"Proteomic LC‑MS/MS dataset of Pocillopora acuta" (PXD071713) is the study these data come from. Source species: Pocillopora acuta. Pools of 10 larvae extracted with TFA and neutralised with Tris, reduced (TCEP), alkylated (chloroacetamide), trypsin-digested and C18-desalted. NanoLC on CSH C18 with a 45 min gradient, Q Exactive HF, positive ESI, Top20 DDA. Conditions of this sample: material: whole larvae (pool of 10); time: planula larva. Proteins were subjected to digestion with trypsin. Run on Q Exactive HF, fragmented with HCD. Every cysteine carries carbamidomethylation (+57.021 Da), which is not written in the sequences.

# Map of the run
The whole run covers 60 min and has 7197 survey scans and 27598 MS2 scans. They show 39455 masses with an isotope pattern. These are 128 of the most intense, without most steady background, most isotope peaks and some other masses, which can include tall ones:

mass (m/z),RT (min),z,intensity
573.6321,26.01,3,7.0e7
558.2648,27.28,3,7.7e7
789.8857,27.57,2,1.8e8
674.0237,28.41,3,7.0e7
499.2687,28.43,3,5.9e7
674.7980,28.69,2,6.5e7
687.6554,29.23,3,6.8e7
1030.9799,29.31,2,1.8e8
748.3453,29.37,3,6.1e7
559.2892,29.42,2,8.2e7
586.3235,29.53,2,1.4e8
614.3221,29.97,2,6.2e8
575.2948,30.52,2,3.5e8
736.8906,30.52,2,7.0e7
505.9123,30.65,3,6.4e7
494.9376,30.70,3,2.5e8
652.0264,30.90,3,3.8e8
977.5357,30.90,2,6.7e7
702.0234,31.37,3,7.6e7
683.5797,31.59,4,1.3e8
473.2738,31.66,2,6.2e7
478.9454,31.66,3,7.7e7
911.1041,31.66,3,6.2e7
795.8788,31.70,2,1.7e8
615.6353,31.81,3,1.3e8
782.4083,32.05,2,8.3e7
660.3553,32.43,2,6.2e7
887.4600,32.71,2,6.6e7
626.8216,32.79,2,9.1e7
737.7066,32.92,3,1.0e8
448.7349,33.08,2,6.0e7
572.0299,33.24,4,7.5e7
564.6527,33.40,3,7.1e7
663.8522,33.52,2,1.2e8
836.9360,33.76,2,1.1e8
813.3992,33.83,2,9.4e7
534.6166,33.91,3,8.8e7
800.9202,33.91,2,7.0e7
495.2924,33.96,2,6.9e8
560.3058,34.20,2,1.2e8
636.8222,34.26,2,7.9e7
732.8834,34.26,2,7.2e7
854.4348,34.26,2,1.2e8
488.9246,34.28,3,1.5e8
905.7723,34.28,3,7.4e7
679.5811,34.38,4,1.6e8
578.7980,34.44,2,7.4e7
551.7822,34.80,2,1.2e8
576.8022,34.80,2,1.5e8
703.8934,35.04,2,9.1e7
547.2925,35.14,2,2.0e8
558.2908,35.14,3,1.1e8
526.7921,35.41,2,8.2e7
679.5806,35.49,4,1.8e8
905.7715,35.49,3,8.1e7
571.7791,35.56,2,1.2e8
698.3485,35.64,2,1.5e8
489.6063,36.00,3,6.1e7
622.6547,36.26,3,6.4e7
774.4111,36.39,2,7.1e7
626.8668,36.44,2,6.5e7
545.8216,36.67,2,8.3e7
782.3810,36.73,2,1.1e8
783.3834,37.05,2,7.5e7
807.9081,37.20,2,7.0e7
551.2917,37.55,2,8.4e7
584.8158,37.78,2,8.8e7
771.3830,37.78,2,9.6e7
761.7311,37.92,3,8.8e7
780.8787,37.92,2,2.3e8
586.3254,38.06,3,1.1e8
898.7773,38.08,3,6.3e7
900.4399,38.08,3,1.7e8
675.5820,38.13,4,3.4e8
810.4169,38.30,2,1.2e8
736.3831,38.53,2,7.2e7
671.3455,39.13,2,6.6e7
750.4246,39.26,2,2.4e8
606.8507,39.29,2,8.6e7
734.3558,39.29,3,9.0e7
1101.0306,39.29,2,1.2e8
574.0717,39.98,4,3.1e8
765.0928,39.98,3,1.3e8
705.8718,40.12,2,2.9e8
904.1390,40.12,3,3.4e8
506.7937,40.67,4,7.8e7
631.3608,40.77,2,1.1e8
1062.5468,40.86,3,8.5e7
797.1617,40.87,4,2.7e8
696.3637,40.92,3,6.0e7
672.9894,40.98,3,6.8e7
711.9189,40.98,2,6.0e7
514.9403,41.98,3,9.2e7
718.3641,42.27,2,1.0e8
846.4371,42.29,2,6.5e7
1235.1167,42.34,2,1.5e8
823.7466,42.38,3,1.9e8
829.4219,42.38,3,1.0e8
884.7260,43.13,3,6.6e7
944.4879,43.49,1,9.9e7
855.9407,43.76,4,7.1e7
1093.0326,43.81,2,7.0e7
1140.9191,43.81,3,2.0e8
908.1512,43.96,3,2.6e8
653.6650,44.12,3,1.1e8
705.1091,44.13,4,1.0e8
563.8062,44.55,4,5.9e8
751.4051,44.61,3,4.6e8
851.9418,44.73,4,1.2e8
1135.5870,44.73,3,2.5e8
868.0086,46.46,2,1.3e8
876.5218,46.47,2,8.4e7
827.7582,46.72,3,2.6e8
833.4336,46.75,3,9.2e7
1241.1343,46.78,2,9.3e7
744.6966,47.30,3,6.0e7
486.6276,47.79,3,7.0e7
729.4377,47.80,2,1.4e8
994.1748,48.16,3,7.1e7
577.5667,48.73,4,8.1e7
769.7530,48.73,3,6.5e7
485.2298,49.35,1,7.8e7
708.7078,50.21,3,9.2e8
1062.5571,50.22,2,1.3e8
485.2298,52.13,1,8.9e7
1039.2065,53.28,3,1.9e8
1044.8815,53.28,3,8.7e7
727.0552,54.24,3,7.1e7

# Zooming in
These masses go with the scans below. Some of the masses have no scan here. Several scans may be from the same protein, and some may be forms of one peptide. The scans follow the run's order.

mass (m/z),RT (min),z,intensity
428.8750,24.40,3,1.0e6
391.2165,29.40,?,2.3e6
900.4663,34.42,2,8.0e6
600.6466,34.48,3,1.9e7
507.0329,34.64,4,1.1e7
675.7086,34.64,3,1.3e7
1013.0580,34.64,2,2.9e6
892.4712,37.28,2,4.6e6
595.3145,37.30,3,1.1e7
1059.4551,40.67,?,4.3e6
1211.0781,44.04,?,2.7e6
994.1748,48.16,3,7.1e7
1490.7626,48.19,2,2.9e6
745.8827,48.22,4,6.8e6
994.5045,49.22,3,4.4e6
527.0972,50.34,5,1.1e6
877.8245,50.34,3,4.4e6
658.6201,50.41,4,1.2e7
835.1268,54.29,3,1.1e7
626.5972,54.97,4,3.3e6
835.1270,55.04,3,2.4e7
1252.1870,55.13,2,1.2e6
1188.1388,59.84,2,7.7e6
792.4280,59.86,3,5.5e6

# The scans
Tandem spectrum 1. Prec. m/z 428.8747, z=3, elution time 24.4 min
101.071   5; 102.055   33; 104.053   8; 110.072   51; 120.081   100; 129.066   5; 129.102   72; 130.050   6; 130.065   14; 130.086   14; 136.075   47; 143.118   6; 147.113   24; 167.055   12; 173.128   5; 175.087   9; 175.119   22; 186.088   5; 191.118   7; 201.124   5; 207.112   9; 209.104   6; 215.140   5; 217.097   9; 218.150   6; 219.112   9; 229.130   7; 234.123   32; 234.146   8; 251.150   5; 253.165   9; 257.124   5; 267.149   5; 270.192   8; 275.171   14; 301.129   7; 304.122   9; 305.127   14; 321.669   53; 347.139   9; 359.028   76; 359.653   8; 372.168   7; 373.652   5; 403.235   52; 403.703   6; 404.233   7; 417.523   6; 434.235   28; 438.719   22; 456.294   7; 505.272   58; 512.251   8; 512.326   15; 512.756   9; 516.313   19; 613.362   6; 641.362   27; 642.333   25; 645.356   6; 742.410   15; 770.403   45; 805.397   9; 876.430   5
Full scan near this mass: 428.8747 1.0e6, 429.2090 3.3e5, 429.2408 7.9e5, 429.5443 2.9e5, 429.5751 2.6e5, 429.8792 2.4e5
Likeliest peptide: NFFAYHASTAR (prob. 99%)
Fragment matches: 110.07 -> imm H, 120.08 -> imm F, 136.08 -> imm Y, 175.12 -> y1, 191.12 -> internal FA-CO, 209.10 -> internal HA, 219.11 -> internal FA, 229.13 -> y2-NH3, 234.12 -> a2, 301.13 -> internal YH, 321.67 -> y6²⁺, 372.17 -> internal AYH, 434.24 -> y4, 438.72 -> y8²⁺, 505.27 -> y5, 512.25 -> y9²⁺, 512.76 -> y9²⁺ 13C, 642.33 -> y6, 805.40 -> y7, 876.43 -> y8
Likely co-fragmented peptide: IRLEEELVER (3+, m/z 429.24): 270.19 -> b2, 516.31 -> y4, 641.36 -> b5, 645.36 -> y5, 770.40 -> b6

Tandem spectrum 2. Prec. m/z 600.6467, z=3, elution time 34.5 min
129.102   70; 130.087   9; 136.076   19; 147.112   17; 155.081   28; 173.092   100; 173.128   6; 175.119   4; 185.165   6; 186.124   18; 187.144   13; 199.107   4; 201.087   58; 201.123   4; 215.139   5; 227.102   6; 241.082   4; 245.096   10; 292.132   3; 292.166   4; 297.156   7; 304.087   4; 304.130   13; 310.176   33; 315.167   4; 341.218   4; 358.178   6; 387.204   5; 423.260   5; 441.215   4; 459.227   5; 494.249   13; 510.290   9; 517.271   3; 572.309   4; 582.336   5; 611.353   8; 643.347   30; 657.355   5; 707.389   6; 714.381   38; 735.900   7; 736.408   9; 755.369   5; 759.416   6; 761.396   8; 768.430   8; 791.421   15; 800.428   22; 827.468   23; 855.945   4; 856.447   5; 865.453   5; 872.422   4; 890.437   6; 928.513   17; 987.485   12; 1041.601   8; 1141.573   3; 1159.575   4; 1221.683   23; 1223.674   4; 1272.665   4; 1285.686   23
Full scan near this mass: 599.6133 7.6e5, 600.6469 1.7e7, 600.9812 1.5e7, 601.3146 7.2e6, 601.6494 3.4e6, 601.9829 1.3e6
Likeliest peptide: AEEGKPM[Oxidation]LTIGFSIYK (prob. 99%)
Fragment matches: 129.10 -> y1-H2O, 130.09 -> y1-NH3, 136.08 -> imm Y, 147.11 -> y1, 173.09 -> a2, 173.13 -> internal SI-CO, 186.12 -> internal GK, 187.14 -> internal LT-CO, 201.09 -> b2, 201.12 -> internal SI, 215.14 -> internal LT, 245.10 -> internal PM[Oxidation], 292.17 -> y2-H2O, 297.16 -> internal EGK-H2O, 310.18 -> y2, 315.17 -> internal EGK, 358.18 -> internal PM[Oxidation]L, 423.26 -> y3, 459.23 -> internal PM[Oxidation]LT, 510.29 -> y4, 572.31 -> internal PM[Oxidation]LTI, 643.35 -> y11²⁺, 657.36 -> y5, 707.39 -> y12²⁺, 714.38 -> y6, 735.90 -> y13²⁺, 736.41 -> y13²⁺ 13C, 768.43 -> y14-CH4SO²⁺, 791.42 -> y14-H2O²⁺, 800.43 -> y14²⁺, 827.47 -> y7, 855.95 -> y15-H2O²⁺, 856.45 -> y15-H2O²⁺ 13C, 872.42 -> b8, 928.51 -> y8, 1041.60 -> y9, 1221.68 -> y11-CH4SO, 1285.69 -> y11

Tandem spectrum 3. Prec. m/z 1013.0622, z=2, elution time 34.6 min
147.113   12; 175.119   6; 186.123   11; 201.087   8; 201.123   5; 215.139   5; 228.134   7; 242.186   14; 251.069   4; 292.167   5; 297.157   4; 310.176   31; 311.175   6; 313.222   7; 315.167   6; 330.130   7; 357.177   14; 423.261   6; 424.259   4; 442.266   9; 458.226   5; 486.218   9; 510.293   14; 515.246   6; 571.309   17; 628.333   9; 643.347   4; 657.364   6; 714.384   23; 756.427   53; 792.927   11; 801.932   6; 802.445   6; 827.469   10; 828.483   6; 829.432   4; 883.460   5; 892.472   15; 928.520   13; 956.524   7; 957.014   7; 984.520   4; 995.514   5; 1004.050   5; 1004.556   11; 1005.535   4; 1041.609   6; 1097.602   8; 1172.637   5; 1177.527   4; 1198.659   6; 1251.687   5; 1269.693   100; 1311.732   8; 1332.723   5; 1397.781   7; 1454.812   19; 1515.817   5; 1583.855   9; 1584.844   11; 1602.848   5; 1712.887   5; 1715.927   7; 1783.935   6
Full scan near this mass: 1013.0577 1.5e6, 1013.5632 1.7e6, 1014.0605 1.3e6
Compared with scan 2, this peptide measures about 225.19 Da heavier. The peaks in common include that scan's y2, y3, y4, y5, y6, y7, y8 and y9. Moved by the same mass: scan 2's b8 to 1097.60 (b10 here).
Likeliest peptide: LKAEEGKPMLTIGFSIYK (prob. 99%)
Fragment matches: 147.11 -> y1, 186.12 -> internal GK, 201.09 -> internal AE, 201.12 -> internal SI, 215.14 -> internal LT, 242.19 -> b2, 292.17 -> y2-H2O, 297.16 -> internal EGK-H2O, 310.18 -> y2, 313.22 -> b3, 315.17 -> internal EGK, 330.13 -> internal AEE, 423.26 -> y3, 424.26 -> b4-H2O, 442.27 -> b4, 458.23 -> internal KAEE, 510.29 -> y4, 571.31 -> b5, 628.33 -> b6, 657.36 -> y5, 714.38 -> y6, 756.43 -> b7, 792.93 -> b15-H2O²⁺, 801.93 -> b15²⁺, 827.47 -> y7, 883.46 -> y16-H2O²⁺, 892.47 -> y16²⁺, 928.52 -> y8, 956.52 -> y17²⁺, 984.52 -> b9, 1004.05 -> prec-H2O²⁺, 1004.56 -> prec-NH3²⁺, 1041.61 -> y9, 1097.60 -> b10, 1172.64 -> y10, 1198.66 -> b11, 1251.69 -> y11-H2O, 1269.69 -> y11, 1311.73 -> b12, 1397.78 -> y12, 1454.81 -> y13, 1515.82 -> b14, 1583.86 -> y14, 1584.84 -> b15-H2O, 1602.85 -> b15, 1712.89 -> y15, 1715.93 -> b16, 1783.94 -> y16

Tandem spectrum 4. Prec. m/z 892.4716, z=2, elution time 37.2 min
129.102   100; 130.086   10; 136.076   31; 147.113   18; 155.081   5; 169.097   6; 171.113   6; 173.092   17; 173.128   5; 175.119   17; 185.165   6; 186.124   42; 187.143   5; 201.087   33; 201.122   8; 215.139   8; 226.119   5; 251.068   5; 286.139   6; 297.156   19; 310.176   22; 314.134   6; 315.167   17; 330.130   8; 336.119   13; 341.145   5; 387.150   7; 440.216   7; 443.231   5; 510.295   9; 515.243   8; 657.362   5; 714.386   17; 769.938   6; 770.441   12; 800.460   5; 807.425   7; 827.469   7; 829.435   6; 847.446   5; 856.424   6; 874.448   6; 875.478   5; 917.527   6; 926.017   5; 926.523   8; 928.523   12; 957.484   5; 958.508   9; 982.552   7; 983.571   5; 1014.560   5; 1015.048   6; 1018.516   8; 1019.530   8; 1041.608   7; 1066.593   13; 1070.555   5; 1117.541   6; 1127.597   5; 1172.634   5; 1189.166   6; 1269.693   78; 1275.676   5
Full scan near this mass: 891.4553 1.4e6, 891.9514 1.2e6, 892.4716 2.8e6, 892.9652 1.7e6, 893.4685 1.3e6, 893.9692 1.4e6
Compared with scan 2, the neutral mass is about 15.99 Da lighter. Recurring here: scan 2's y1, y2, y4, y5, y6, y7, y8 and y9. Moved by the same mass: that scan's b8 to 856.42, y11 to 1269.69.
Likeliest peptide: AEEGKPMLTIGFSIYK (prob. 99%)
Fragment matches: 129.10 -> y1-H2O, 130.09 -> y1-NH3, 136.08 -> imm Y, 147.11 -> y1, 171.11 -> internal IG, 173.09 -> a2, 173.13 -> internal SI-CO, 186.12 -> internal GK, 187.14 -> internal LT-CO, 201.09 -> b2, 201.12 -> internal SI, 215.14 -> internal LT, 297.16 -> internal EGK-H2O, 310.18 -> y2, 315.17 -> internal EGK, 330.13 -> b3, 387.15 -> b4, 443.23 -> internal PMLT, 510.30 -> y4, 515.24 -> b5, 657.36 -> y5, 714.39 -> y6, 827.47 -> y7, 856.42 -> b8, 928.52 -> y8, 957.48 -> b9, 1041.61 -> y9, 1070.56 -> b10, 1127.60 -> b11, 1172.63 -> y10, 1269.69 -> y11

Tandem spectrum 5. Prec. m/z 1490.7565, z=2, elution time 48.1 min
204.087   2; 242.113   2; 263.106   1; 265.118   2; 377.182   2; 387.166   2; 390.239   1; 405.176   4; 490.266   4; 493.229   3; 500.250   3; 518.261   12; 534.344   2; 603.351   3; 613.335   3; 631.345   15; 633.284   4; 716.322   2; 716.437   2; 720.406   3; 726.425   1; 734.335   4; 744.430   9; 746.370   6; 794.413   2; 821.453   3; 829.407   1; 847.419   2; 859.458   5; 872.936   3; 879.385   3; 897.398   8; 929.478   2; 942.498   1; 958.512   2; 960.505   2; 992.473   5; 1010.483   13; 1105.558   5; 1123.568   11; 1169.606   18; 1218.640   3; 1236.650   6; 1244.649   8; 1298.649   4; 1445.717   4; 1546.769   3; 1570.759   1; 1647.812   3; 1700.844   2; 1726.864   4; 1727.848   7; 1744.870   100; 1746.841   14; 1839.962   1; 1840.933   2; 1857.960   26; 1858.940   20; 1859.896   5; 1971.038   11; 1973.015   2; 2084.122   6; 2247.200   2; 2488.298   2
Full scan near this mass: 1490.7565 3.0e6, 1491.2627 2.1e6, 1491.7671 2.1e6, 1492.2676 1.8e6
Likeliest peptide: YTLDPGSYLIIPTTFEPNHTGEFIVR (prob. 99%)
Fragment matches: 242.11 -> internal PGS, 265.12 -> b2, 390.24 -> internal YLI, 405.18 -> internal PGSY, 493.23 -> b4, 518.26 -> internal PGSYL, 534.34 -> y4, 631.35 -> internal PGSYLI, 716.32 -> b7-H2O, 720.41 -> y6, 734.34 -> b7, 821.45 -> y7, 872.94 -> y15²⁺, 879.39 -> b8-H2O, 897.40 -> b8, 929.48 -> y16²⁺, 958.51 -> y8, 992.47 -> b9-H2O, 1010.48 -> b9, 1105.56 -> b10-H2O, 1123.57 -> b10, 1169.61 -> y10, 1218.64 -> b11-H2O, 1236.65 -> b11, 1244.65 -> y22²⁺, 1298.65 -> y11, 1445.72 -> y12, 1546.77 -> y13, 1647.81 -> y14, 1726.86 -> y15-H2O, 1727.85 -> y15-NH3, 1744.87 -> y15, 1840.93 -> y16-NH3, 1857.96 -> y16, 1971.04 -> y17, 2084.12 -> y18, 2247.20 -> y19, 2488.30 -> y22

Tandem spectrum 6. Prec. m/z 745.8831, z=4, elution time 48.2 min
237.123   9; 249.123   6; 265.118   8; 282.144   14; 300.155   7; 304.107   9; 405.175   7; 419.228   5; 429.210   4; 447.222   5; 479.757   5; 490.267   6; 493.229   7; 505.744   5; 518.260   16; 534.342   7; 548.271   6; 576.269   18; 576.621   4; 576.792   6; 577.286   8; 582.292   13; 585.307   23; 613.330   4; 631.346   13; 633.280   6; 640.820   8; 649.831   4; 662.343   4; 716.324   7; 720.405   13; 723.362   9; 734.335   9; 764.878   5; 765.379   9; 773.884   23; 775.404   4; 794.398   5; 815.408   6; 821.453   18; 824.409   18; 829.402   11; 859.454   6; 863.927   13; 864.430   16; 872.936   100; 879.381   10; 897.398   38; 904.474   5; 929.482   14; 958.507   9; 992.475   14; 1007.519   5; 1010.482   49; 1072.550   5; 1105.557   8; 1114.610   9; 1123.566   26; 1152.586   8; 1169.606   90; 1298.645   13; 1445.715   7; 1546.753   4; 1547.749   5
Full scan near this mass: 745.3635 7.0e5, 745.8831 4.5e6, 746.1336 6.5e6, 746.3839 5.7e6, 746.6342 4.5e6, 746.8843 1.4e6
The same neutral mass as scan 5, in a different charge state and at about the same time. The peaks in common include scan 5's y7, y8, y10, y11, y12, y13, y15²⁺ and y16²⁺.
Likeliest peptide: YTLDPGSYLIIPTTFEPNHTGEFIVR (prob. 99%)
Fragment matches: 237.12 -> a2, 249.12 -> internal TF, 265.12 -> b2, 282.14 -> internal PTT-H2O, 300.16 -> internal PTT, 405.18 -> internal PGSY, 447.22 -> internal PTTF, 479.76 -> y8²⁺, 493.23 -> b4, 518.26 -> internal PGSYL, 534.34 -> y4, 576.27 -> internal PTTFE, 576.79 -> y10-NH3²⁺, 582.29 -> y15³⁺, 585.31 -> y10²⁺, 631.35 -> internal PGSYLI, 640.82 -> y11-H2O²⁺, 649.83 -> y11²⁺, 716.32 -> b7-H2O, 720.41 -> y6, 723.36 -> y12²⁺, 734.34 -> b7, 764.88 -> y13-H2O²⁺, 765.38 -> y13-NH3²⁺, 773.88 -> y13²⁺, 815.41 -> y14-H2O²⁺, 821.45 -> y7, 824.41 -> y14²⁺, 863.93 -> y15-H2O²⁺, 864.43 -> y15-NH3²⁺, 872.94 -> y15²⁺, 879.38 -> b8-H2O, 897.40 -> b8, 929.48 -> y16²⁺, 958.51 -> y8, 992.48 -> b9-H2O, 1010.48 -> b9, 1072.55 -> y9, 1105.56 -> b10-H2O, 1123.57 -> b10, 1152.59 -> y10-NH3, 1169.61 -> y10, 1298.65 -> y11, 1445.72 -> y12, 1546.75 -> y13, 1547.75 -> y13 13C

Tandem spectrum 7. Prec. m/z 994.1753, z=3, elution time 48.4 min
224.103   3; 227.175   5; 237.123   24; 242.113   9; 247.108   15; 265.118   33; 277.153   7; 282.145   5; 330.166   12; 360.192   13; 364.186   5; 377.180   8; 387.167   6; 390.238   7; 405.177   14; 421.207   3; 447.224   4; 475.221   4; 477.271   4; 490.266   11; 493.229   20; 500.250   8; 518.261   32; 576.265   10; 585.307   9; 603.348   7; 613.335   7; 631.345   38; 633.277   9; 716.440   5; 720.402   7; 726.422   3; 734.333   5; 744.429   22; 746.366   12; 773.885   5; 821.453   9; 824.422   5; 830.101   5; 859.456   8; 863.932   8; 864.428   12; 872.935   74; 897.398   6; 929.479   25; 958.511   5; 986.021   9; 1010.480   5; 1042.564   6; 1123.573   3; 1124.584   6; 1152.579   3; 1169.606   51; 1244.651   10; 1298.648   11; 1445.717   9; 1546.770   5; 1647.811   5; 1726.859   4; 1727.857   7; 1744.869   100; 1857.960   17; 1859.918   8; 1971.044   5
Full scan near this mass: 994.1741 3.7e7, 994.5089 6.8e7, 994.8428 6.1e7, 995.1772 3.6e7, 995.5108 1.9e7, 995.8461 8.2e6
The same neutral mass as scan 6, at another charge and at about the same time. Shared peaks include that scan's y10, y10²⁺, y11, y12, y13, y13²⁺, y15²⁺ and y16²⁺.
Likeliest peptide: YTLDPGSYLIIPTTFEPNHTGEFIVR (prob. 99%)
Fragment matches: 224.10 -> internal PGS-H2O, 227.18 -> internal LI, 237.12 -> a2, 242.11 -> internal PGS, 247.11 -> b2-H2O, 265.12 -> b2, 277.15 -> internal YL, 330.17 -> internal TLD, 360.19 -> b3-H2O, 364.19 -> internal SYL, 390.24 -> internal YLI, 405.18 -> internal PGSY, 421.21 -> internal GSYL, 447.22 -> internal PTTF, 475.22 -> b4-H2O, 477.27 -> internal SYLI, 493.23 -> b4, 518.26 -> internal PGSYL, 576.27 -> internal PTTFE, 585.31 -> y10²⁺, 631.35 -> internal PGSYLI, 720.40 -> y6, 734.33 -> b7, 773.89 -> y13²⁺, 821.45 -> y7, 863.93 -> y15-H2O²⁺, 864.43 -> y15-NH3²⁺, 872.94 -> y15²⁺, 897.40 -> b8, 929.48 -> y16²⁺, 958.51 -> y8, 986.02 -> y17²⁺, 1010.48 -> b9, 1042.56 -> y18²⁺, 1123.57 -> b10, 1152.58 -> y10-NH3, 1169.61 -> y10, 1244.65 -> y22²⁺, 1298.65 -> y11, 1445.72 -> y12, 1546.77 -> y13, 1647.81 -> y14, 1726.86 -> y15-H2O, 1727.86 -> y15-H2O 13C, 1744.87 -> y15, 1857.96 -> y16, 1971.04 -> y17

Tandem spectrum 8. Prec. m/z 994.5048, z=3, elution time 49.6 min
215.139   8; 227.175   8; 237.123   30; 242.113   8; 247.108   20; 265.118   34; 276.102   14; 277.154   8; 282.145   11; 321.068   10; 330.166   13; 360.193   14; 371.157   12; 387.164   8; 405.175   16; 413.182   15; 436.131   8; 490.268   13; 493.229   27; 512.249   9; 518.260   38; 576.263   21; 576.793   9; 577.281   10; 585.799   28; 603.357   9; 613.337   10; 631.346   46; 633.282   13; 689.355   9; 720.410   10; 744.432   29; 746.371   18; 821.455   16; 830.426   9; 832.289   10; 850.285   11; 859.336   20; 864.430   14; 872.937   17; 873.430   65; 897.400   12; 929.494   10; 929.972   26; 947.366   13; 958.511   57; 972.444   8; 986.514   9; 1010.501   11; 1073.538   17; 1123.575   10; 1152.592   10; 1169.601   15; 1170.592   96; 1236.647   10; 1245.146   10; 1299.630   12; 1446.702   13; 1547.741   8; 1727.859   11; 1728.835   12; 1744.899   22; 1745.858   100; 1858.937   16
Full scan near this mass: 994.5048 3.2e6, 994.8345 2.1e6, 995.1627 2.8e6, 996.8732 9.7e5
Against scan 7, the neutral mass is about 0.99 Da heavier. Shared peaks include that scan's b2, b4, b8, b10, y6, y7 and y8. Shifted by that mass, divided by the ion's charge: that scan's y10 to 1170.59, y10²⁺ to 585.80, y11 to 1299.63, y12 to 1446.70, y13 to 1547.74.
Likeliest peptide: YTLDPGSYLIIPTTFEPN[Deamidated]HTGEFIVR (prob. 99%)
Fragment matches: 215.14 -> internal TL, 227.18 -> internal LI, 237.12 -> a2, 242.11 -> internal PGS, 247.11 -> b2-H2O, 265.12 -> b2, 277.15 -> internal YL, 330.17 -> internal TLD, 360.19 -> b3-H2O, 405.18 -> internal PGSY, 493.23 -> b4, 518.26 -> internal PGSYL, 576.26 -> internal PTTFE, 576.79 -> y10-H2O²⁺, 577.28 -> y10-NH3²⁺, 585.80 -> y10²⁺, 631.35 -> internal PGSYLI, 720.41 -> y6, 821.46 -> y7, 864.43 -> y15-H2O²⁺, 873.43 -> y15²⁺, 897.40 -> b8, 929.97 -> y16²⁺, 958.51 -> y8, 986.51 -> y17²⁺, 1073.54 -> y9, 1123.58 -> b10, 1152.59 -> y10-H2O, 1170.59 -> y10, 1236.65 -> b11, 1245.15 -> y22²⁺, 1299.63 -> y11, 1446.70 -> y12, 1547.74 -> y13, 1727.86 -> y15-H2O, 1728.84 -> y15-NH3, 1745.86 -> y15, 1858.94 -> y16

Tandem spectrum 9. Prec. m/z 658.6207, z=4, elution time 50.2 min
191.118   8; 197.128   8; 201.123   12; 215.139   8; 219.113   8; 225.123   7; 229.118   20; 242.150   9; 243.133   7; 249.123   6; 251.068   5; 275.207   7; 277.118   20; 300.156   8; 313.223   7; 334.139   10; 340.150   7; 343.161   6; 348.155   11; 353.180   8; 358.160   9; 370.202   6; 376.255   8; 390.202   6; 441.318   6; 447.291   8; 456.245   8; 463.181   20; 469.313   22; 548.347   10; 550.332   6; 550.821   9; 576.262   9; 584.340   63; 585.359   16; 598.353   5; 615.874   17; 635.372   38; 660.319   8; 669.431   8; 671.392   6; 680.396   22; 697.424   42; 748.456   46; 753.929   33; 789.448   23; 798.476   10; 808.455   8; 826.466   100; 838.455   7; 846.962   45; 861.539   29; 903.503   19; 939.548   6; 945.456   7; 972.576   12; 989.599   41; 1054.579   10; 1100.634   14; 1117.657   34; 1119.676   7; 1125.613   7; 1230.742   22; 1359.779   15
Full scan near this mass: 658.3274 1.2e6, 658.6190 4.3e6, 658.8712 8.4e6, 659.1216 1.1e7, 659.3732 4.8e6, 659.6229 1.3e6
Likeliest peptide: KLAGVDLEIDAFELQQILSTATKK (prob. 99%)
Fragment matches: 191.12 -> internal AF-CO, 201.12 -> internal LS, 215.14 -> internal LE-CO, 219.11 -> internal AF, 225.12 -> internal LE-H2O, 229.12 -> internal DL, 242.15 -> internal LQ, 243.13 -> internal LE, 249.12 -> internal FE-CO, 275.21 -> y2, 277.12 -> internal FE, 300.16 -> internal IDA, 313.22 -> b3, 334.14 -> internal DAF, 340.15 -> internal DLE-H2O, 343.16 -> internal AGVD, 348.16 -> internal AFE, 358.16 -> internal DLE, 376.26 -> y3, 390.20 -> internal FEL, 441.32 -> a5, 447.29 -> y4, 463.18 -> internal DAFE, 469.31 -> b5, 550.33 -> y10-H2O²⁺, 550.82 -> y10-NH3²⁺, 584.34 -> b6, 615.87 -> y11²⁺, 635.37 -> y6, 669.43 -> a7, 671.39 -> y12-H2O²⁺, 680.40 -> y12²⁺, 697.42 -> b7, 748.46 -> y7, 753.93 -> y13²⁺, 789.45 -> y14²⁺, 798.48 -> a8, 808.46 -> b8-H2O, 826.47 -> b8, 838.46 -> y15-NH3²⁺, 846.96 -> y15²⁺, 861.54 -> y8, 903.50 -> y16²⁺, 939.55 -> b9, 972.58 -> y9-NH3, 989.60 -> y9, 1054.58 -> b10, 1100.63 -> y10-NH3, 1117.66 -> y10, 1125.61 -> b11, 1230.74 -> y11, 1359.78 -> y12

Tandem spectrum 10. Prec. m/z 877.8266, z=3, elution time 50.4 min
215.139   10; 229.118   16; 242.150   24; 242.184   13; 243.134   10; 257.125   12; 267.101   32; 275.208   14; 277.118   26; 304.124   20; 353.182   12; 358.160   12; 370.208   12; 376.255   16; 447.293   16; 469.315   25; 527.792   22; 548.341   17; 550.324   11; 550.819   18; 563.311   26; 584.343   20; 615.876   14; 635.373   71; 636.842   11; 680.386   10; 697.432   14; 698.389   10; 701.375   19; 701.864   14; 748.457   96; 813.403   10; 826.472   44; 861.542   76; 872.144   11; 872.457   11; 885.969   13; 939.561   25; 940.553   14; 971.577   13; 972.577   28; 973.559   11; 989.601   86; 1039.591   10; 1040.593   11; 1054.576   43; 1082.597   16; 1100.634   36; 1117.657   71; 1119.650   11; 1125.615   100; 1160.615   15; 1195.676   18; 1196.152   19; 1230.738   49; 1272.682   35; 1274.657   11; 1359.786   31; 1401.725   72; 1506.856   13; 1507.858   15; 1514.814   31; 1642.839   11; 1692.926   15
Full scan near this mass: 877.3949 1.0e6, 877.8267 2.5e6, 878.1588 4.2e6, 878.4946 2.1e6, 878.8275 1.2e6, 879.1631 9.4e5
The same neutral mass as scan 9, in a different charge state and at about the same time. The peaks in common include scan 9's y6, y7, y8, y9, y10, y11, y11²⁺ and y12.
Likeliest peptide: KLAGVDLEIDAFELQQILSTATKK (prob. 99%)
Fragment matches: 215.14 -> internal LE-CO, 229.12 -> internal DL, 242.15 -> internal LQ, 242.18 -> b2, 243.13 -> internal LE, 257.13 -> internal QQ, 275.21 -> y2, 277.12 -> internal FE, 358.16 -> internal DLE, 370.21 -> internal LQQ, 376.26 -> y3, 447.29 -> y4, 469.32 -> b5, 527.79 -> b10²⁺, 548.34 -> y5, 550.32 -> y10-H2O²⁺, 550.82 -> y10-NH3²⁺, 563.31 -> b11²⁺, 584.34 -> b6, 615.88 -> y11²⁺, 635.37 -> y6, 636.84 -> b12²⁺, 697.43 -> b7, 701.38 -> b13²⁺, 748.46 -> y7, 826.47 -> b8, 861.54 -> y8, 872.14 -> prec-NH3³⁺, 885.97 -> b16²⁺, 939.56 -> b9, 971.58 -> y9-H2O, 972.58 -> y9-NH3, 989.60 -> y9, 1054.58 -> b10, 1100.63 -> y10-NH3, 1117.66 -> y10, 1125.62 -> b11, 1230.74 -> y11, 1272.68 -> b12, 1359.79 -> y12, 1401.73 -> b13, 1506.86 -> y13, 1507.86 -> y13 13C, 1514.81 -> b14, 1692.93 -> y15

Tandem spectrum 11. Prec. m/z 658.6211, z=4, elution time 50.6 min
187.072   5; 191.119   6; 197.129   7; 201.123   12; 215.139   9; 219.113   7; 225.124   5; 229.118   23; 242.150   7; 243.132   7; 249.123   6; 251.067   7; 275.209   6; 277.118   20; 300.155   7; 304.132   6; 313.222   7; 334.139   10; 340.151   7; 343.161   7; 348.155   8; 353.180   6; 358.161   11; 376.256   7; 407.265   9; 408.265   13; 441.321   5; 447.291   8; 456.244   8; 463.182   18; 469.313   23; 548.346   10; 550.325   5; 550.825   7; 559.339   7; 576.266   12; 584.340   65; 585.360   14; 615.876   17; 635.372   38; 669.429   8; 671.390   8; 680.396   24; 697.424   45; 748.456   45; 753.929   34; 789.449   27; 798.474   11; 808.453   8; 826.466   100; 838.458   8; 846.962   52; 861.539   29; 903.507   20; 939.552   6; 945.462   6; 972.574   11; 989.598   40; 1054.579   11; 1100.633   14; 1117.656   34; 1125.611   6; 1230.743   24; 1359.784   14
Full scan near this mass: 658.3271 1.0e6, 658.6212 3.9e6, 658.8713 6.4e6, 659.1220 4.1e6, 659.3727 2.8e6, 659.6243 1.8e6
Same precursor as scan 9 and at about the same time. The peaks in common include that scan's y11, y11²⁺, y12, y12²⁺, y13²⁺, y14²⁺, y15²⁺ and y16²⁺.
Likeliest peptide: KLAGVDLEIDAFELQQILSTATKK (prob. 99%)
Fragment matches: 187.07 -> internal DA, 191.12 -> internal AF-CO, 201.12 -> internal LS, 215.14 -> internal LE-CO, 219.11 -> internal AF, 225.12 -> internal LE-H2O, 229.12 -> internal DL, 242.15 -> internal LQ, 243.13 -> internal LE, 249.12 -> internal FE-CO, 275.21 -> y2, 277.12 -> internal FE, 300.16 -> internal IDA, 313.22 -> b3, 334.14 -> internal DAF, 340.15 -> internal DLE-H2O, 343.16 -> internal AGVD, 348.16 -> internal AFE, 358.16 -> internal DLE, 376.26 -> y3, 441.32 -> a5, 447.29 -> y4, 463.18 -> internal DAFE, 469.31 -> b5, 548.35 -> y5, 550.33 -> y10-H2O²⁺, 550.83 -> y10-NH3²⁺, 584.34 -> b6, 615.88 -> y11²⁺, 635.37 -> y6, 669.43 -> a7, 671.39 -> y12-H2O²⁺, 680.40 -> y12²⁺, 697.42 -> b7, 748.46 -> y7, 753.93 -> y13²⁺, 789.45 -> y14²⁺, 798.47 -> a8, 808.45 -> b8-H2O, 826.47 -> b8, 846.96 -> y15²⁺, 861.54 -> y8, 903.51 -> y16²⁺, 939.55 -> b9, 972.57 -> y9-NH3, 989.60 -> y9, 1054.58 -> b10, 1100.63 -> y10-NH3, 1117.66 -> y10, 1125.61 -> b11, 1230.74 -> y11, 1359.78 -> y12

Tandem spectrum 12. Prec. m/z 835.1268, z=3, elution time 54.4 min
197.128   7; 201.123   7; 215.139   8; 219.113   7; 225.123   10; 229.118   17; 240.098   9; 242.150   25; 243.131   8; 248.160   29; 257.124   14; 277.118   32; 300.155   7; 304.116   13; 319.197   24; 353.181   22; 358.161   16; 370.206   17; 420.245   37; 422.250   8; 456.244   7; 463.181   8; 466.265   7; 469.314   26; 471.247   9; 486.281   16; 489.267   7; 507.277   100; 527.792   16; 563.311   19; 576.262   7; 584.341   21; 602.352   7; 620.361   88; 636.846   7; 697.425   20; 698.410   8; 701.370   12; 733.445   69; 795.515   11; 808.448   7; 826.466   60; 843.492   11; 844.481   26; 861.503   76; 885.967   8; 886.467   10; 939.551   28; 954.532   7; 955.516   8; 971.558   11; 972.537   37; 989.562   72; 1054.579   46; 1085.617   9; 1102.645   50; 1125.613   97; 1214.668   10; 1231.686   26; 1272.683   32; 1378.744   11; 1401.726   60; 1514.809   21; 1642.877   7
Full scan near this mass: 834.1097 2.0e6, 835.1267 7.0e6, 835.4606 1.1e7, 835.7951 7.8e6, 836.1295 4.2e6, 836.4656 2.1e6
Relative to scan 9, this peptide measures about 128.10 Da lighter. Recurring here: scan 9's b5, b6, b7, b8, b9, b10 and b11. Moved by the same mass: that scan's y3 to 248.16 (y2 here), y4 to 319.20 (y3 here), y6 to 507.28 (y5 here), y7 to 620.36 (y6 here), y8 to 733.45 (y7 here).
Likeliest peptide: KLAGVDLEIDAFELQQILSTATK (prob. 99%)
Fragment matches: 201.12 -> internal LS, 219.11 -> internal AF, 229.12 -> internal DL, 242.15 -> internal LQ, 248.16 -> y2, 257.12 -> internal QQ, 277.12 -> internal FE, 300.16 -> internal IDA, 319.20 -> y3, 358.16 -> internal DLE, 370.21 -> internal LQQ, 420.25 -> y4, 422.25 -> y8-H2O²⁺, 463.18 -> internal DAFE, 469.31 -> b5, 471.25 -> internal DLEI, 486.28 -> y9-H2O²⁺, 489.27 -> y5-H2O, 507.28 -> y5, 527.79 -> b10²⁺, 563.31 -> b11²⁺, 584.34 -> b6, 602.35 -> y6-H2O, 620.36 -> y6, 636.85 -> b12²⁺, 697.43 -> b7, 701.37 -> b13²⁺, 733.45 -> y7, 808.45 -> b8-H2O, 826.47 -> b8, 843.49 -> y8-H2O, 844.48 -> y8-NH3, 861.50 -> y8, 885.97 -> b16²⁺, 886.47 -> b16²⁺ 13C, 939.55 -> b9, 971.56 -> y9-H2O, 972.54 -> y9-NH3, 989.56 -> y9, 1054.58 -> b10, 1085.62 -> y10-NH3, 1102.65 -> y10, 1125.61 -> b11, 1214.67 -> y11-NH3, 1231.69 -> y11, 1272.68 -> b12, 1401.73 -> b13, 1514.81 -> b14, 1642.88 -> b15

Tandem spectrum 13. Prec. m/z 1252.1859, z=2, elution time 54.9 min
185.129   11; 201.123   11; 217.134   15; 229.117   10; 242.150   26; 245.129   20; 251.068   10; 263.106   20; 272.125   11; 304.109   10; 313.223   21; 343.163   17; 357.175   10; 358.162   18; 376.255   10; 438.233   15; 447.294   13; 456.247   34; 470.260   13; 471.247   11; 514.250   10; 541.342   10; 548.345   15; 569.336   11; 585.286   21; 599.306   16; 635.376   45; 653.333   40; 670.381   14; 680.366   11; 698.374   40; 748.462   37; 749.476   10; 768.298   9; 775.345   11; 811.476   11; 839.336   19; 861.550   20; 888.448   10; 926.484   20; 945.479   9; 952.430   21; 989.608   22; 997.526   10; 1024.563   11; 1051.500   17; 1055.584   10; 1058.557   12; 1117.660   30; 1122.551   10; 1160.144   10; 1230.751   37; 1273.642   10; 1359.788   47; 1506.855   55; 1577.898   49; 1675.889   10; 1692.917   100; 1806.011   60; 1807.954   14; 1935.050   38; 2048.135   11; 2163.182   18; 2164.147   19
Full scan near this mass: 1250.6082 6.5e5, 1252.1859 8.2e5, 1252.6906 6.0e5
Against scan 9, this peptide measures about 128.10 Da lighter. Recurring here: scan 9's y4, y6, y7, y8, y9, y10, y11 and y12. Shifted by that mass: scan 9's b3 to 185.13 (b2 here), b6 to 456.25 (b5 here), b7 to 569.34 (b6 here), b8 to 698.37 (b7 here), b10 to 926.48 (b9 here).
Likeliest peptide: LAGVDLEIDAFELQQILSTATKK (prob. 99%)
Fragment matches: 185.13 -> b2, 201.12 -> internal LS, 229.12 -> internal DL, 242.15 -> b3, 272.13 -> internal GVD, 343.16 -> internal AGVD, 358.16 -> internal DLE, 376.26 -> y3, 438.23 -> b5-H2O, 447.29 -> y4, 456.25 -> b5, 471.25 -> internal DLEI, 548.35 -> y5, 569.34 -> b6, 635.38 -> y6, 670.38 -> a7, 680.37 -> b7-H2O, 698.37 -> b7, 748.46 -> y7, 861.55 -> y8, 926.48 -> b9, 989.61 -> y9, 997.53 -> b10, 1024.56 -> y18²⁺, 1117.66 -> y10, 1160.14 -> y21²⁺, 1230.75 -> y11, 1273.64 -> b12, 1359.79 -> y12, 1506.86 -> y13, 1577.90 -> y14, 1675.89 -> y15-NH3, 1692.92 -> y15, 1806.01 -> y16, 1935.05 -> y17, 2048.14 -> y18, 2163.18 -> y19

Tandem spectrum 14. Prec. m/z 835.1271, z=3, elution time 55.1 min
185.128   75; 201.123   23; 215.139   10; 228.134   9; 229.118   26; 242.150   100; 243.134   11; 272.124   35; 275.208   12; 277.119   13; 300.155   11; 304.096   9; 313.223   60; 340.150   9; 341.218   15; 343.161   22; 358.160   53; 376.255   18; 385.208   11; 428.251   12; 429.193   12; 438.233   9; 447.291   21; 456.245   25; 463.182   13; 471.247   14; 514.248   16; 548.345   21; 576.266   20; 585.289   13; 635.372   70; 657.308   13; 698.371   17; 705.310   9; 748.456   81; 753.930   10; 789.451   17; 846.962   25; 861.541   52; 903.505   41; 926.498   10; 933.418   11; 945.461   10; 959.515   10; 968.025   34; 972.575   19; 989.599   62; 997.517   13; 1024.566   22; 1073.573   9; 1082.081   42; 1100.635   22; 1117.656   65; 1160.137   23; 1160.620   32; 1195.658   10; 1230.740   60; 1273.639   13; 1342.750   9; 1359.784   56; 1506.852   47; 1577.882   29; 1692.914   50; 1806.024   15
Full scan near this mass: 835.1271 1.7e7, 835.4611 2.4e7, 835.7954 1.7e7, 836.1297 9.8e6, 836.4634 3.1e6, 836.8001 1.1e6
Same neutral mass as scan 13, in a different charge state and at about the same time. Shared peaks include scan 13's y9, y10, y11, y12, y13, y14, y15 and y18²⁺.
Likeliest peptide: LAGVDLEIDAFELQQILSTATKK (prob. 99%)
Fragment matches: 185.13 -> b2, 201.12 -> internal LS, 215.14 -> internal LE-CO, 228.13 -> internal AGV, 229.12 -> internal DL, 242.15 -> b3, 243.13 -> internal LE, 272.12 -> internal GVD, 275.21 -> y2, 277.12 -> internal FE, 300.16 -> internal IDA, 313.22 -> a4, 340.15 -> internal DLE-H2O, 341.22 -> b4, 343.16 -> internal AGVD, 358.16 -> internal DLE, 376.26 -> y3, 385.21 -> internal GVDL, 428.25 -> a5, 438.23 -> b5-H2O, 447.29 -> y4, 456.25 -> b5, 463.18 -> internal DAFE, 471.25 -> internal DLEI, 548.35 -> y5, 635.37 -> y6, 698.37 -> b7, 748.46 -> y7, 753.93 -> y13²⁺, 789.45 -> y14²⁺, 846.96 -> y15²⁺, 861.54 -> y8, 903.51 -> y16²⁺, 959.52 -> y17-NH3²⁺, 968.03 -> y17²⁺, 972.58 -> y9-NH3, 989.60 -> y9, 997.52 -> b10, 1024.57 -> y18²⁺, 1073.57 -> y19-NH3²⁺, 1082.08 -> y19²⁺, 1100.64 -> y10-NH3, 1117.66 -> y10, 1230.74 -> y11, 1273.64 -> b12, 1342.75 -> y12-NH3, 1359.78 -> y12, 1506.85 -> y13, 1577.88 -> y14, 1692.91 -> y15

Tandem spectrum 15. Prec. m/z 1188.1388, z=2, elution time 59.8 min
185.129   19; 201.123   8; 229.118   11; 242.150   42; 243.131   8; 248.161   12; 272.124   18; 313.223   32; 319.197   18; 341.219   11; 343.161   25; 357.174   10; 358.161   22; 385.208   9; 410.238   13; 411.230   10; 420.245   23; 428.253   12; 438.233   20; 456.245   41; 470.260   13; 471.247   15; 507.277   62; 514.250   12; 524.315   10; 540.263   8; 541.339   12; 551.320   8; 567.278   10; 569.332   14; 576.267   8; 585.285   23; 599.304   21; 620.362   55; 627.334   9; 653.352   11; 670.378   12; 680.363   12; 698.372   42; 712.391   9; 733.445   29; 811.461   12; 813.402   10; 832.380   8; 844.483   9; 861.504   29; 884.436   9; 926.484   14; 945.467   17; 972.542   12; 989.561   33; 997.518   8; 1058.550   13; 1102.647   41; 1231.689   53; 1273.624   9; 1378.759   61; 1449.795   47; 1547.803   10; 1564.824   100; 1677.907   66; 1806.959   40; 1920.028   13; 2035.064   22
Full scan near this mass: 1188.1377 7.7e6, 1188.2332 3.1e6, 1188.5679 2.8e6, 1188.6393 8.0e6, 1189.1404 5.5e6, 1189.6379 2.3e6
Relative to scan 13, the neutral mass is about 128.09 Da lighter. Recurring here: scan 13's b2, b3, b5, b6, b7, b9, b10 and b12. Shifted by that mass: that scan's y3 to 248.16 (y2 here), y4 to 319.20 (y3 here), y5 to 420.25 (y4 here), y6 to 507.28 (y5 here), y7 to 620.36 (y6 here).
Likeliest peptide: LAGVDLEIDAFELQQILSTATK (prob. 99%)
Fragment matches: 185.13 -> b2, 201.12 -> internal LS, 229.12 -> internal DL, 242.15 -> b3, 248.16 -> y2, 272.12 -> internal GVD, 313.22 -> a4, 319.20 -> y3, 341.22 -> b4, 343.16 -> internal AGVD, 358.16 -> internal DLE, 385.21 -> internal GVDL, 420.25 -> y4, 428.25 -> a5, 438.23 -> b5-H2O, 456.25 -> b5, 471.25 -> internal DLEI, 507.28 -> y5, 551.32 -> b6-H2O, 569.33 -> b6, 620.36 -> y6, 670.38 -> a7, 680.36 -> b7-H2O, 698.37 -> b7, 733.45 -> y7, 811.46 -> b8, 844.48 -> y8-NH3, 861.50 -> y8, 926.48 -> b9, 972.54 -> y9-NH3, 989.56 -> y9, 997.52 -> b10, 1102.65 -> y10, 1231.69 -> y11, 1273.62 -> b12, 1378.76 -> y12, 1449.80 -> y13, 1547.80 -> y14-NH3, 1564.82 -> y14, 1677.91 -> y15, 1806.96 -> y16, 1920.03 -> y17, 2035.06 -> y18

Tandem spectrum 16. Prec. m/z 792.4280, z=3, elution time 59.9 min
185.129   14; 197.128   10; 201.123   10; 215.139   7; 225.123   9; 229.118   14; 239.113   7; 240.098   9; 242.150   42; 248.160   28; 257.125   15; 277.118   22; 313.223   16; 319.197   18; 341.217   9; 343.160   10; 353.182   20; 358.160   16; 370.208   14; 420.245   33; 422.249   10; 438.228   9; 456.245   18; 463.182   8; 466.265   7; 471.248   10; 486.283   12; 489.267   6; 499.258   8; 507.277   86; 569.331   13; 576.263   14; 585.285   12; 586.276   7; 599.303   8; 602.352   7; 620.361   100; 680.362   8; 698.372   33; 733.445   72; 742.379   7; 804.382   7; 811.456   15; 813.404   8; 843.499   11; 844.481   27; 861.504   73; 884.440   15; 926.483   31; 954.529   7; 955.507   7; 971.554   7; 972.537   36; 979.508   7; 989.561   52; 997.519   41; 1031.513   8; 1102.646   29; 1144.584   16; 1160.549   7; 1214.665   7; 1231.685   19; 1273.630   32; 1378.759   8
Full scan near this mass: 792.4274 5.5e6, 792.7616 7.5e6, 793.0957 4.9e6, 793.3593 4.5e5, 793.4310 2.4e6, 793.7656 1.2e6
Same neutral mass as scan 15, in a different charge state and at about the same time. Recurring here: scan 15's y5, y6, y7, y8, y9, y10, y11 and y12.
Likeliest peptide: LAGVDLEIDAFELQQILSTATK (prob. 99%)
Fragment matches: 185.13 -> b2, 201.12 -> internal LS, 229.12 -> internal DL, 242.15 -> b3, 248.16 -> y2, 257.13 -> internal QQ, 277.12 -> internal FE, 313.22 -> a4, 319.20 -> y3, 341.22 -> b4, 343.16 -> internal AGVD, 358.16 -> internal DLE, 370.21 -> internal LQQ, 420.25 -> y4, 422.25 -> y8-H2O²⁺, 456.25 -> b5, 463.18 -> internal DAFE, 471.25 -> internal DLEI, 486.28 -> y9-H2O²⁺, 489.27 -> y5-H2O, 507.28 -> y5, 569.33 -> b6, 602.35 -> y6-H2O, 620.36 -> y6, 680.36 -> b7-H2O, 698.37 -> b7, 733.45 -> y7, 811.46 -> b8, 843.50 -> y8-H2O, 844.48 -> y8-NH3, 861.50 -> y8, 926.48 -> b9, 971.55 -> y9-H2O, 972.54 -> y9-NH3, 979.51 -> b10-H2O, 989.56 -> y9, 997.52 -> b10, 1102.65 -> y10, 1144.58 -> b11, 1214.67 -> y11-NH3, 1231.69 -> y11, 1273.63 -> b12, 1378.76 -> y12

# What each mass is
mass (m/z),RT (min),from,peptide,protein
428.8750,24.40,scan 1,NFFAYHASTAR,Calpain catalytic domain-containing protein (A0A3M6TZA6)
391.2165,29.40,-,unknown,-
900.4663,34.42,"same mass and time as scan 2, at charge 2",AEEGKPM[Oxidation]LTIGFSIYK,Calpain catalytic domain-containing protein (A0A3M6TZA6)
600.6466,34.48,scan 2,AEEGKPM[Oxidation]LTIGFSIYK,Calpain catalytic domain-containing protein (A0A3M6TZA6)
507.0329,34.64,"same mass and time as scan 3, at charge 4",LKAEEGKPMLTIGFSIYK,Calpain catalytic domain-containing protein (A0A3M6TZA6)
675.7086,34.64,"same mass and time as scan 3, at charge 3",LKAEEGKPMLTIGFSIYK,Calpain catalytic domain-containing protein (A0A3M6TZA6)
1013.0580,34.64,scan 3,LKAEEGKPMLTIGFSIYK,Calpain catalytic domain-containing protein (A0A3M6TZA6)
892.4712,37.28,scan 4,AEEGKPMLTIGFSIYK,Calpain catalytic domain-containing protein (A0A3M6TZA6)
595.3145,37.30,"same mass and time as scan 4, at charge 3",AEEGKPMLTIGFSIYK,Calpain catalytic domain-containing protein (A0A3M6TZA6)
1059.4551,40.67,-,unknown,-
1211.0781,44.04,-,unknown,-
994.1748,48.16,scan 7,YTLDPGSYLIIPTTFEPNHTGEFIVR,Calpain catalytic domain-containing protein (A0A3M6TZA6)
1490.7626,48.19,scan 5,YTLDPGSYLIIPTTFEPNHTGEFIVR,Calpain catalytic domain-containing protein (A0A3M6TZA6)
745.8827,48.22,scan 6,YTLDPGSYLIIPTTFEPNHTGEFIVR,Calpain catalytic domain-containing protein (A0A3M6TZA6)
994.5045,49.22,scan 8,YTLDPGSYLIIPTTFEPN[Deamidated]HTGEFIVR,Calpain catalytic domain-containing protein (A0A3M6TZA6)
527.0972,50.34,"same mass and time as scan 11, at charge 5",KLAGVDLEIDAFELQQILSTATKK,Calpain catalytic domain-containing protein (A0A3M6TZA6)
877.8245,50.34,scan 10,KLAGVDLEIDAFELQQILSTATKK,Calpain catalytic domain-containing protein (A0A3M6TZA6)
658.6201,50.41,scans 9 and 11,KLAGVDLEIDAFELQQILSTATKK,Calpain catalytic domain-containing protein (A0A3M6TZA6)
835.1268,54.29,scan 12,KLAGVDLEIDAFELQQILSTATK,Calpain catalytic domain-containing protein (A0A3M6TZA6)
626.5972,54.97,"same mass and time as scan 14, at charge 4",LAGVDLEIDAFELQQILSTATKK,Calpain catalytic domain-containing protein (A0A3M6TZA6)
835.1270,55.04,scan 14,LAGVDLEIDAFELQQILSTATKK,Calpain catalytic domain-containing protein (A0A3M6TZA6)
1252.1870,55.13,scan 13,LAGVDLEIDAFELQQILSTATKK,Calpain catalytic domain-containing protein (A0A3M6TZA6)
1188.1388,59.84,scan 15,LAGVDLEIDAFELQQILSTATK,Calpain catalytic domain-containing protein (A0A3M6TZA6)
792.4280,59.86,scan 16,LAGVDLEIDAFELQQILSTATK,Calpain catalytic domain-containing protein (A0A3M6TZA6)

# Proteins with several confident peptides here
- Scans 1, 2, 3, 4, 5, 6, 7, 8, 9, 10, 11, 12, 13, 14, 15 and 16: 8 peptides of Calpain catalytic domain-containing protein (pdam_00019720, A0A3M6TZA6, Pocillopora damicornis). These scans cover residues 406-423, 437-447, 461-486 and 536-559 of its 659 residues.